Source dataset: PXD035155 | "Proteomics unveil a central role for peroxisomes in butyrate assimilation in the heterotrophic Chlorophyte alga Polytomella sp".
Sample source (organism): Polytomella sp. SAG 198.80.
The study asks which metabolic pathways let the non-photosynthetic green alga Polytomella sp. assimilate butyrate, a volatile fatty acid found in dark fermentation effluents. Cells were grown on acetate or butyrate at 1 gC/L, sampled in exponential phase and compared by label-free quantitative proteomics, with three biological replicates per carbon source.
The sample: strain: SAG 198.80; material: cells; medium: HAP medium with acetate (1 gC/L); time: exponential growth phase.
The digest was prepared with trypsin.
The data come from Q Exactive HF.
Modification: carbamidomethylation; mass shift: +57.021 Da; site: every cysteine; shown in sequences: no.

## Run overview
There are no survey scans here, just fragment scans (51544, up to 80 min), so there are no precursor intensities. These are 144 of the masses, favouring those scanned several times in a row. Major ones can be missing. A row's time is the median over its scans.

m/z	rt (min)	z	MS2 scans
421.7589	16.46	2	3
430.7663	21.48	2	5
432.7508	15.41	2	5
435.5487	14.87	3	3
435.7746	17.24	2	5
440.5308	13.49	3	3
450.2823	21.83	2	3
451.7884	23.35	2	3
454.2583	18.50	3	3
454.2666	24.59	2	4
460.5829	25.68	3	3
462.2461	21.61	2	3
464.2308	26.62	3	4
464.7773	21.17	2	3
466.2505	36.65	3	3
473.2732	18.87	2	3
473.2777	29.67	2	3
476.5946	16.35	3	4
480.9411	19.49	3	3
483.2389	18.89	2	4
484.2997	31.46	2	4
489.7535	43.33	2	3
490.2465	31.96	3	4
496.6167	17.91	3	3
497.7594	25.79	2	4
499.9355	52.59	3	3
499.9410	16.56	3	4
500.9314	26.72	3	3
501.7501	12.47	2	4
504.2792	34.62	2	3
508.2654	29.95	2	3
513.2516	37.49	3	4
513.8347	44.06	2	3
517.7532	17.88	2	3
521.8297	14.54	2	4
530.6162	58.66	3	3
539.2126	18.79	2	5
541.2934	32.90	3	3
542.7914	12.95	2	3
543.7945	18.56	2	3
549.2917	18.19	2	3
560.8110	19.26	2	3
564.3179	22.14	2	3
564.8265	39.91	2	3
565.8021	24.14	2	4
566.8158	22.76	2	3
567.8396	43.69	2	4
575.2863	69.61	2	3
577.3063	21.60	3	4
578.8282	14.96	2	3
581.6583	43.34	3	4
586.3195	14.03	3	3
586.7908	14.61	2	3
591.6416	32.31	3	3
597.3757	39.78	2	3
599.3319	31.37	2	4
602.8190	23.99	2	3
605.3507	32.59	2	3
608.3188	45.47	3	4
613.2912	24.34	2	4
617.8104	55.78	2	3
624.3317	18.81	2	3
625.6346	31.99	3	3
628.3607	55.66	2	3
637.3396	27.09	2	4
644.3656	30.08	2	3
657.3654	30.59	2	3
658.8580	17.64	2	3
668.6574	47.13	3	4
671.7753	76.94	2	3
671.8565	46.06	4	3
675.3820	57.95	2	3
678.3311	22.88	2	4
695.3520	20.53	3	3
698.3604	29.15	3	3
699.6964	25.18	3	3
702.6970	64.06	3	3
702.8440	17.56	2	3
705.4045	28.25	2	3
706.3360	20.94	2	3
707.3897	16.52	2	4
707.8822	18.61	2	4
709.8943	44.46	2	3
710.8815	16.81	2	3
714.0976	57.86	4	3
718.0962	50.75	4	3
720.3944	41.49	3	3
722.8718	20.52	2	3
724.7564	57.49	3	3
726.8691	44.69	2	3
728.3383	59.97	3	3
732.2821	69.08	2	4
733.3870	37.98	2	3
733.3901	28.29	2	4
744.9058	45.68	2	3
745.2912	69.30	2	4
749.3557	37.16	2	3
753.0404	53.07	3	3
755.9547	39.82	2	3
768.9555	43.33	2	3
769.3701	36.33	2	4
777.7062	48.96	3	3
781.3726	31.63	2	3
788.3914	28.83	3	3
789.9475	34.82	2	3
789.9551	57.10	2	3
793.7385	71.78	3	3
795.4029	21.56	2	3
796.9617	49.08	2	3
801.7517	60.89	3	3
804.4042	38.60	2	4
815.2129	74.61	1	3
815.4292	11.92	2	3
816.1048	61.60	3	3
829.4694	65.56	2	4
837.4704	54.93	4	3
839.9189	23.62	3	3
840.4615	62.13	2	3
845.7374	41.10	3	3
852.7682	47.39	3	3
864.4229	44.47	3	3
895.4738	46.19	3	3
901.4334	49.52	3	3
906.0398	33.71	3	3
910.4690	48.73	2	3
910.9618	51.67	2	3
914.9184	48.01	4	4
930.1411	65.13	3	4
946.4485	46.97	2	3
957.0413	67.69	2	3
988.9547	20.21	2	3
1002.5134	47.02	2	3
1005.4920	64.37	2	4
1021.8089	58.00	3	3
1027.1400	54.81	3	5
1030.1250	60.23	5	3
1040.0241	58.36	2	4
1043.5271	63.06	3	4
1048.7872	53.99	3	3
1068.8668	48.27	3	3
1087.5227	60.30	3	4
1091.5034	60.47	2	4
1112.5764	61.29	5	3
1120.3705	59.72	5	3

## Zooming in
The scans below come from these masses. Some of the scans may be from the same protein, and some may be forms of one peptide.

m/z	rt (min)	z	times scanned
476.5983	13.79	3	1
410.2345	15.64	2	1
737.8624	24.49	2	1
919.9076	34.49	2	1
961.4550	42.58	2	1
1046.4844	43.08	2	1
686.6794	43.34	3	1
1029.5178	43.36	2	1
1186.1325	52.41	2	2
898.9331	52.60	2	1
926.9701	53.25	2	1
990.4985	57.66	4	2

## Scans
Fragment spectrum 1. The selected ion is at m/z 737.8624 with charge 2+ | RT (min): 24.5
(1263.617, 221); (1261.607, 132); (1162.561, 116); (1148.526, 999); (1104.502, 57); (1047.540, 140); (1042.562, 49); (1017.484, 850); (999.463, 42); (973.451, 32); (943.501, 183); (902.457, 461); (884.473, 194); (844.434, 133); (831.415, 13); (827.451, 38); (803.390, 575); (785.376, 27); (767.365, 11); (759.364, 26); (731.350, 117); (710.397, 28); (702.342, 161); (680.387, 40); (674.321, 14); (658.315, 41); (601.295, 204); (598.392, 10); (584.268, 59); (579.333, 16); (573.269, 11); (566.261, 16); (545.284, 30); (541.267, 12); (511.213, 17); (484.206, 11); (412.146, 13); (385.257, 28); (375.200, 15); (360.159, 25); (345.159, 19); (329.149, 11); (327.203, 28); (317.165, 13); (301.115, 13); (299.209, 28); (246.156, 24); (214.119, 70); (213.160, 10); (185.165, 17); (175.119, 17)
Ions assigned: 175.119 is y1, 246.156 is y2, 375.200 is y3, 601.295 is y5, 702.342 is y6, 803.390 is y7, 902.457 is y8, 1017.484 is y9, 1148.526 is y10, 1261.607 is y11, 214.119 is b3, 327.203 is b4, 573.269 is b6, 584.268 is y5-17, 785.376 is y7-18, 299.209 is a4, 185.165 is int(VI-28), 213.160 is int(VI), 360.159 is int(IMD)
Rank 1: GGVIMDVTTPEEAR - 99%
From: pyridoxal 5'-phosphate synthase (glutamine hydrolyzing) (PPAR00522_LOCUS1067, A0A7S0UN04, Polytomella parva)

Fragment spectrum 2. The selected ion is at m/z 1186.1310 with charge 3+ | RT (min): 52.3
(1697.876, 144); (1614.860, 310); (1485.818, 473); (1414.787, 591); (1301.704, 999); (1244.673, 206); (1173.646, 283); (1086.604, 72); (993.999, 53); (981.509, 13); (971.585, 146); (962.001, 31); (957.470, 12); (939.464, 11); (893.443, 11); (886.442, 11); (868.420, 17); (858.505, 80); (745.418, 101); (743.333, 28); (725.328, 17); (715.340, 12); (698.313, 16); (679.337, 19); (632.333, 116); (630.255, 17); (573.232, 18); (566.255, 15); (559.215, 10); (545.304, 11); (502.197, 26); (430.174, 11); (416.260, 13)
Ions assigned: none
Rank 1: unknown

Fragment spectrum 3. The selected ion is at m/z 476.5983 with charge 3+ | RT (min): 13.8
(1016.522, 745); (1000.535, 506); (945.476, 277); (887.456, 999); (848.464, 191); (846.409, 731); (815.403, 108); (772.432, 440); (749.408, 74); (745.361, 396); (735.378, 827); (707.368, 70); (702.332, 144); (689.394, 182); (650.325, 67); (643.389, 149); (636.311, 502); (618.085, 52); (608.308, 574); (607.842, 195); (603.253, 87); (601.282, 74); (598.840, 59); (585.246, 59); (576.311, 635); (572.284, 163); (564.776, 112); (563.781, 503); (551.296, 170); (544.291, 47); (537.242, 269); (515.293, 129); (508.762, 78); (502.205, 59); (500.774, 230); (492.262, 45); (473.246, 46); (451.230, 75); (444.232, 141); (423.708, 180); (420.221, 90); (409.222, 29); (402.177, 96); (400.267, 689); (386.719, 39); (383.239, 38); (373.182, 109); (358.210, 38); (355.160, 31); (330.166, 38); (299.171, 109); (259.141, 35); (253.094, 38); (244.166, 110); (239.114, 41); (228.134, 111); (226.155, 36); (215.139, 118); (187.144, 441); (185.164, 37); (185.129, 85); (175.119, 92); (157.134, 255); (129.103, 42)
Ions assigned: 244.166 is y2, 358.210 is y3, 608.308 is y5, 745.361 is y6, 373.182 is y6^2+, 846.409 is y7, 423.708 is y7^2+, 945.476 is y8, 473.246 is y8^2+, 1016.522 is y9, 508.762 is y9^2+, 185.129 is b2, 492.262 is b9^2+, 129.103 is y1-18, 226.155 is y2-18, 563.781 is y10-18^2+, 157.134 is a2, 299.171 is int(VQA), 402.177 is int(THY), 409.222 is int(AVTH), 502.205 is int(HYSN)
Rank 1: AIVQAVTHYSNPK - 99%
From: pyridoxal 5'-phosphate synthase (glutamine hydrolyzing) (PPAR00522_LOCUS1067, A0A7S0UN04, Polytomella parva)
Further peaks fit a co-eluting peptide: GQVHDVVLVGGSTR/3 at m/z 475.26, with 175.119 is y1, 420.221 is y4, 537.242 is b5, 576.311 is y6, 636.311 is b6, 689.394 is y7, 735.378 is b7, 848.464 is b8

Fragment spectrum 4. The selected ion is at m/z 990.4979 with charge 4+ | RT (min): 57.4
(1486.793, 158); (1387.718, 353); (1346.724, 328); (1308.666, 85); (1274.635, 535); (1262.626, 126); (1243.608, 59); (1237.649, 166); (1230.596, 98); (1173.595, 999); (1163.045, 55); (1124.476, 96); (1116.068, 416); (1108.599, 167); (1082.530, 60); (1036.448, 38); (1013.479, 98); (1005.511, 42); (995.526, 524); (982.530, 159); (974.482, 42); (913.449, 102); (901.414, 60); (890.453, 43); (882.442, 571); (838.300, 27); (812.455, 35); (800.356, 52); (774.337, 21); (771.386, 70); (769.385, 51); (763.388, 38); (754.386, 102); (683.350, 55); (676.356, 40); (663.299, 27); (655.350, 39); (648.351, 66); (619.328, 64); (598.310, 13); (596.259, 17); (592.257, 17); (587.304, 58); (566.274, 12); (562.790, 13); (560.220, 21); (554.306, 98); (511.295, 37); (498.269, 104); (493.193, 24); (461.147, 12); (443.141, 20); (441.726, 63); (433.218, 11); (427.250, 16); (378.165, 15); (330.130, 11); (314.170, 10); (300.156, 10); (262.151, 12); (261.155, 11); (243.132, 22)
Ions assigned: 261.155 is y2, 511.295 is y4, 648.351 is y5, 1005.511 is y8, 1173.595 is y10, 587.304 is y10^2+, 1274.635 is y11, 1387.718 is y12, 1486.793 is y13, 554.306 is b5, 683.350 is b6, 754.386 is b7, 882.442 is b8, 441.726 is b8^2+, 995.526 is b9, 498.269 is b9^2+, 1108.599 is b10, 1237.649 is b11, 619.328 is b11^2+, 433.218 is b8-17^2+, 655.350 is a6, 243.132 is int(LE), 300.156 is int(VEA), 314.170 is int(LEA), 330.130 is int(DVD), 378.165 is int(VDY), 427.250 is int(ILEA), 461.147 is int(DESE), 493.193 is int(DVDY)
Rank 1: IGHFVEAQILEALDVDYVDESEVLTPADEIHHINK - 90%
From: pyridoxal 5'-phosphate synthase (glutamine hydrolyzing) (PPAR00522_LOCUS1067, A0A7S0UN04, Polytomella parva)

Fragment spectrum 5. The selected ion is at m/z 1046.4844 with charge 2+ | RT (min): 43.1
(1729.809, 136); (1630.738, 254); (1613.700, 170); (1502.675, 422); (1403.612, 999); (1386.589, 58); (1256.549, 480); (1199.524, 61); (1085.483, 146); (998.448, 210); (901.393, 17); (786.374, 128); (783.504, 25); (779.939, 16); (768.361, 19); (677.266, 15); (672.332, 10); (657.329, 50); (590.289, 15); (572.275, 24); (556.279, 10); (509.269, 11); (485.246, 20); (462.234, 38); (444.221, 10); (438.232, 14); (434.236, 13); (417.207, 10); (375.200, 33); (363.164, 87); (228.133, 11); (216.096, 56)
Ions assigned: 485.246 is y3, 556.279 is y4, 657.329 is y5, 786.374 is y6, 901.393 is y7, 998.448 is y8, 1085.483 is y9, 1199.524 is y10, 1256.549 is y11, 1403.612 is y12, 1502.675 is y13, 1630.738 is y14, 1729.809 is y15, 216.096 is b2, 363.164 is b3, 462.234 is b4, 590.289 is b5, 768.361 is y6-18, 1386.589 is y12-17, 1613.700 is y14-17, 444.221 is b4-18, 572.275 is b5-18, 672.332 is b6-17, 434.236 is a4, 228.133 is int(VQ), 375.200 is int(QFV)
Rank 1: SQFVQVFGNSPDETAYFR - 99%
From: Protein transport protein SEC23 (PPAR00522_LOCUS14094, A0A7S0V7B9, Polytomella parva)

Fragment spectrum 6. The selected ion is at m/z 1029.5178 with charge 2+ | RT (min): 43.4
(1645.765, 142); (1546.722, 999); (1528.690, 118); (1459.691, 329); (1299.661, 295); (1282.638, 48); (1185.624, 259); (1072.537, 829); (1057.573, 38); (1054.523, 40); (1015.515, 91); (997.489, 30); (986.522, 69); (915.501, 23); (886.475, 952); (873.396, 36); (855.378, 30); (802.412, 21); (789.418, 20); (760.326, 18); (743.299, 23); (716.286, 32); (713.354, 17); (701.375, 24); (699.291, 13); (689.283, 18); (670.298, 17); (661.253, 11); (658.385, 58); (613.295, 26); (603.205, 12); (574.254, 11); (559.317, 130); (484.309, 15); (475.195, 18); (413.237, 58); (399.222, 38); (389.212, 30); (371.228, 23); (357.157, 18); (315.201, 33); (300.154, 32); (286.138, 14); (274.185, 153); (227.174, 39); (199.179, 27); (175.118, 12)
Ions assigned: 175.118 is y1, 274.185 is y2, 389.212 is y3, 559.317 is y5, 658.385 is y6, 789.418 is y7, 886.475 is y8, 1015.515 is y9, 1072.537 is y10, 1185.624 is y11, 1299.661 is y12, 1459.691 is y13, 1546.722 is y14, 227.174 is b2, 413.237 is b4, 1054.523 is y10-18, 1282.638 is y12-17, 199.179 is a2, 286.138 is int(ADV), 300.154 is int(LAD), 399.222 is int(LADV), 475.195 is int(SCNL), 613.295 is int(PMVGID)
Rank 1: ILADVSCNLGEPMVGIDVR - 99%
From: pyridoxal 5'-phosphate synthase (glutamine hydrolyzing) (PPAR00522_LOCUS1067, A0A7S0UN04, Polytomella parva)

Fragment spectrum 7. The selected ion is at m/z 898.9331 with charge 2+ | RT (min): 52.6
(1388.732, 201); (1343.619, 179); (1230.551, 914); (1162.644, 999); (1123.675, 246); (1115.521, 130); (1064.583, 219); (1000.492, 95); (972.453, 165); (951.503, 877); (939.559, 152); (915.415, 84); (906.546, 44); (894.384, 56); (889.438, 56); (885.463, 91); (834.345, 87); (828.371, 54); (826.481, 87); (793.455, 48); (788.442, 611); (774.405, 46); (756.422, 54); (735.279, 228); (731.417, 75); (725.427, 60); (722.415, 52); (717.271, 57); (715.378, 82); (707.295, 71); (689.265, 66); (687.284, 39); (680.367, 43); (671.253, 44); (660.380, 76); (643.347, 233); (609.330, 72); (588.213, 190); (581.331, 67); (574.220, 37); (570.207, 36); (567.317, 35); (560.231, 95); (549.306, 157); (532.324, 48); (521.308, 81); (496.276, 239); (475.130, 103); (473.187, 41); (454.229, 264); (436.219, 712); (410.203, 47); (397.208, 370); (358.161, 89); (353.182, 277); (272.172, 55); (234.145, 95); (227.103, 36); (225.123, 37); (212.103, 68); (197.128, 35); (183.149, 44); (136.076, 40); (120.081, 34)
Ions assigned: 234.145 is y2, 397.208 is y3, 496.276 is y4, 643.347 is y5, 756.422 is y6, 885.463 is y7, 1000.492 is y8, 1115.521 is y9, 1230.551 is y10, 1343.619 is y11, 225.123 is b2, 353.182 is b3, 454.229 is b4, 567.317 is b5, 436.219 is b4-18, 549.306 is b5-18, 894.384 is b8-18, 197.128 is a2, 358.161 is int(DEL), 473.187 is int(DDEL), 475.130 is int(DDDE), 120.081 is imm(F), 136.076 is imm(Y)
Rank 1: (-17.03)-QLQTIDDDELFVYSK - 99%
From: pyridoxal 5'-phosphate synthase (glutamine hydrolyzing) (PPAR00522_LOCUS1067, A0A7S0UN04, Polytomella parva)

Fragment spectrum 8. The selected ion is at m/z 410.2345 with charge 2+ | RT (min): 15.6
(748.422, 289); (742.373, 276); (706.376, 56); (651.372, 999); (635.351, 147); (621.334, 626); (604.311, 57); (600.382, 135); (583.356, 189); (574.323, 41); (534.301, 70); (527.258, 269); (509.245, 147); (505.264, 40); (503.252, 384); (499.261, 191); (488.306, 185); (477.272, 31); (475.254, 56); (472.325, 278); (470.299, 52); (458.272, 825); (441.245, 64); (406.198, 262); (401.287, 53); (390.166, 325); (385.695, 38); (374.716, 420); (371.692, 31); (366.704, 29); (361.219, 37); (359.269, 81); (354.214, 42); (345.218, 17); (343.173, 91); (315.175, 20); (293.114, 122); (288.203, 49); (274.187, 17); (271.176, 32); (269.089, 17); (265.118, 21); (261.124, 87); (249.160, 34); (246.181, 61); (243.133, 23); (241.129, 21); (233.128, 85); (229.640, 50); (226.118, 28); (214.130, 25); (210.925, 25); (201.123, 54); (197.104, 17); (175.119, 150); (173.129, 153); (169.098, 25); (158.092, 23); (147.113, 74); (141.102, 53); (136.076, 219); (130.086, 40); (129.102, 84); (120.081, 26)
Ions assigned: 147.113 is y1, 246.181 is y2, 359.269 is y3, 488.306 is y4, 651.372 is y5, 748.422 is y6, 374.716 is y6^2+, 169.098 is b2, 129.102 is y1-18, 130.086 is y1-17, 470.299 is y4-18, 141.102 is a2, 390.166 is int(PYE), 406.198 is int(YEL), 503.252 is int(PYEL), 505.264 is int(YELV), 136.076 is imm(Y)
Rank 1: APYELVK - 99%
From: pyridoxal 5'-phosphate synthase (glutamine hydrolyzing) (PPAR00522_LOCUS1067, A0A7S0UN04, Polytomella parva)

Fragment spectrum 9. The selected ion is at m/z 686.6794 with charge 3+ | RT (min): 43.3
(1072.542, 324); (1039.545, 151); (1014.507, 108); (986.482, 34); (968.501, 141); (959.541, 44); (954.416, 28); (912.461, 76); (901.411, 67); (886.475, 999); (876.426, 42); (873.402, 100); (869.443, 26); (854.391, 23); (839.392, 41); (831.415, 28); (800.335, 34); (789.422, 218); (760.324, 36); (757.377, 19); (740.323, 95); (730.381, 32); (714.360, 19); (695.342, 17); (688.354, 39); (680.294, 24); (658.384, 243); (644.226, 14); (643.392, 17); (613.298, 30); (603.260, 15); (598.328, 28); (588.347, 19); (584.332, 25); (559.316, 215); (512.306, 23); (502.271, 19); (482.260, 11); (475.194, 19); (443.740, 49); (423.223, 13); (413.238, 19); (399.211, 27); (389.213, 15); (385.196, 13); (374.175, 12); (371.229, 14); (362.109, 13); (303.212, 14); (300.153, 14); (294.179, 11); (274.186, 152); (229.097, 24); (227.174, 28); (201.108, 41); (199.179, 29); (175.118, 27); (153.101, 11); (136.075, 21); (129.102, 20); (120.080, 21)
The same neutral mass as scan 6, at another charge and at about the same time. Recurring here: scan 6's y1, y2, y3, y5, y6, y7, y8 and y10.
Ions assigned: 175.118 is y1, 274.186 is y2, 389.213 is y3, 559.316 is y5, 658.384 is y6, 789.422 is y7, 886.475 is y8, 443.740 is y8^2+, 1072.542 is y10, 227.174 is b2, 413.238 is b4, 512.306 is b5, 873.402 is b8, 986.482 is b9, 869.443 is y8-17, 199.179 is a2, 229.097 is int(PM), 300.153 is int(LAD), 362.109 is int(SCN), 475.194 is int(SCNL), 613.298 is int(PMVGID)
Rank 1: ILADVSCNLGEPMVGIDVR - 99%
From: pyridoxal 5'-phosphate synthase (glutamine hydrolyzing) (PPAR00522_LOCUS1067, A0A7S0UN04, Polytomella parva)

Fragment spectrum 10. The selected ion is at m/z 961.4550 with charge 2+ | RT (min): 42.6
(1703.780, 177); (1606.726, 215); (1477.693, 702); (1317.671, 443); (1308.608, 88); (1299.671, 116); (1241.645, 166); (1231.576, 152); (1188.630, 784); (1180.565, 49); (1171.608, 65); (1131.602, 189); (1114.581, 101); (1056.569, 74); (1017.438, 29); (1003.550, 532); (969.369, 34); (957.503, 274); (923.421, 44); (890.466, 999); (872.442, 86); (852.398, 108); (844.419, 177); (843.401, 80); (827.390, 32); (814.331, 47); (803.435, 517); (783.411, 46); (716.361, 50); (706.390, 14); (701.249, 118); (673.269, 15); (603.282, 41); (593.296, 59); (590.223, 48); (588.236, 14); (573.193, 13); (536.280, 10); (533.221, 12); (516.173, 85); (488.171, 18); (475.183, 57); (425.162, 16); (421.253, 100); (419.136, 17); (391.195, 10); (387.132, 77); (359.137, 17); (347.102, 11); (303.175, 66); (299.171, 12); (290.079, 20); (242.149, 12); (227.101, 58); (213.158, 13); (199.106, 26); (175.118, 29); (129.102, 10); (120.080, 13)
Ions assigned: 175.118 is y1, 421.253 is y3, 536.280 is y4, 593.296 is y5, 706.390 is y6, 803.435 is y7, 890.466 is y8, 1003.550 is y9, 1131.602 is y10, 1188.630 is y11, 1317.671 is y12, 1477.693 is y13, 1606.726 is y14, 1703.780 is y15, 852.398 is y15^2+, 1114.581 is y10-17, 1171.608 is y11-17, 1299.671 is y12-18, 843.401 is y15-18^2+, 199.106 is int(PE-28), 227.101 is int(PE), 242.149 is int(QI), 290.079 is int(EC), 299.171 is int(GQI), 347.102 is int(CEG), 387.132 is int(PEC), 516.173 is int(PECE), 573.193 is int(PECEG), 701.249 is int(PECEGQ), 120.080 is imm(F)
Rank 1: FAPECEGQISPLGDFVR - 99%
From: Coatomer alpha subunit C-terminal domain-containing protein (PPAR00522_LOCUS9745, A0A7S0UZ70, Polytomella parva)

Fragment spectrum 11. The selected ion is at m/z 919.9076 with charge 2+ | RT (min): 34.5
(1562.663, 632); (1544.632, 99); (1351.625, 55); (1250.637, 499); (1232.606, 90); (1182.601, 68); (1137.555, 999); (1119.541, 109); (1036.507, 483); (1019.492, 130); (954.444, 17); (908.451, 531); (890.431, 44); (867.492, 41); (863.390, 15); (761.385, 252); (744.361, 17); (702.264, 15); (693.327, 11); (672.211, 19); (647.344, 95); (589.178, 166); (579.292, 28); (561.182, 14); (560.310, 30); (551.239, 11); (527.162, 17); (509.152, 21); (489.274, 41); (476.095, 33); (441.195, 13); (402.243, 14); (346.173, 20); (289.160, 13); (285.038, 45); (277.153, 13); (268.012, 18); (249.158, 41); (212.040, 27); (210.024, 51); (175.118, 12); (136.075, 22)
Ions assigned: none
Rank 1: unidentified

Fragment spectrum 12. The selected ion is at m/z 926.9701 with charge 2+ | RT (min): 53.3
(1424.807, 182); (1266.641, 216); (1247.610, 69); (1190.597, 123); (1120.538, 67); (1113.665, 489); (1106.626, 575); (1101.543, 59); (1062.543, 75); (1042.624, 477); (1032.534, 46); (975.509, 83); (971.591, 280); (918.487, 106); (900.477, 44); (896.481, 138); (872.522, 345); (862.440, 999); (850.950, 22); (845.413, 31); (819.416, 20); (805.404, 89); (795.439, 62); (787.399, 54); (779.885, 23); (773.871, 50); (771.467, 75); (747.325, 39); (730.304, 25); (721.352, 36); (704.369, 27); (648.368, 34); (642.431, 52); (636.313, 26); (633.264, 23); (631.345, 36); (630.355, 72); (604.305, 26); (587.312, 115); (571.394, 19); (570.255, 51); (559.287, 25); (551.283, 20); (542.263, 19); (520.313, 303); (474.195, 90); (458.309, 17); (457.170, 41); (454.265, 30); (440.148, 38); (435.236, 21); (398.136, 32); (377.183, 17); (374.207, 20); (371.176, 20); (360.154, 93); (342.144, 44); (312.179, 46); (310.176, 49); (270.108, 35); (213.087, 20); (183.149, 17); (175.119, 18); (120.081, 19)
Ions assigned: 310.176 is y2, 520.313 is y4, 648.368 is y5, 795.439 is y6, 896.481 is y7, 1106.626 is y9, 1266.641 is y10, 474.195 is b4, 747.325 is b6, 631.345 is y5-17, 342.144 is b3-17, 457.170 is b4-17, 570.255 is b5-17, 360.154 is int(PFD), 371.176 is int(LCP), 374.207 is int(PIY), 377.183 is int(TFQ), 120.081 is imm(F)
Rank 1: NPFDLCPITFQPIYK - 99%
From: Coatomer alpha subunit C-terminal domain-containing protein (PPAR00522_LOCUS9745, A0A7S0UZ70, Polytomella parva)

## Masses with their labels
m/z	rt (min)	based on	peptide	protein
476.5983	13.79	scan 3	AIVQAVTHYSNPK	pyridoxal 5'-phosphate synthase (glutamine hydrolyzing) (A0A7S0UN04)
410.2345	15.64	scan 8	APYELVK	pyridoxal 5'-phosphate synthase (glutamine hydrolyzing) (A0A7S0UN04)
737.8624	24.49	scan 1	GGVIMDVTTPEEAR	pyridoxal 5'-phosphate synthase (glutamine hydrolyzing) (A0A7S0UN04)
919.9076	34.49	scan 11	unknown	-
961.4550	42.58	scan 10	FAPECEGQISPLGDFVR	Coatomer alpha subunit C-terminal domain-containing protein (A0A7S0UZ70)
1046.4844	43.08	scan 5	SQFVQVFGNSPDETAYFR	Protein transport protein SEC23 (A0A7S0V7B9)
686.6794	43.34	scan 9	ILADVSCNLGEPMVGIDVR	pyridoxal 5'-phosphate synthase (glutamine hydrolyzing) (A0A7S0UN04)
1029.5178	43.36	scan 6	ILADVSCNLGEPMVGIDVR	pyridoxal 5'-phosphate synthase (glutamine hydrolyzing) (A0A7S0UN04)
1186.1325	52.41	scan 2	unknown	-
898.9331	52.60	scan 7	(-17.03)-QLQTIDDDELFVYSK	pyridoxal 5'-phosphate synthase (glutamine hydrolyzing) (A0A7S0UN04)
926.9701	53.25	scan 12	NPFDLCPITFQPIYK	Coatomer alpha subunit C-terminal domain-containing protein (A0A7S0UZ70)
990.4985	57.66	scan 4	IGHFVEAQILEALDVDYVDESEVLTPADEIHHINK	pyridoxal 5'-phosphate synthase (glutamine hydrolyzing) (A0A7S0UN04)

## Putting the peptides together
- Scans 1, 3, 4, 6, 7, 8 and 9: 6 peptides of pyridoxal 5'-phosphate synthase (glutamine hydrolyzing) (PPAR00522_LOCUS1067, A0A7S0UN04, Polytomella parva). These scans cover residues 22-35, 87-121, 176-190, 194-200 and 253-284 of its 296 residues.
- Scans 10 and 12: 2 peptides of Coatomer alpha subunit C-terminal domain-containing protein (PPAR00522_LOCUS9745, A0A7S0UZ70, Polytomella parva). These scans cover residues 240-254 and 268-284 of its 308 residues.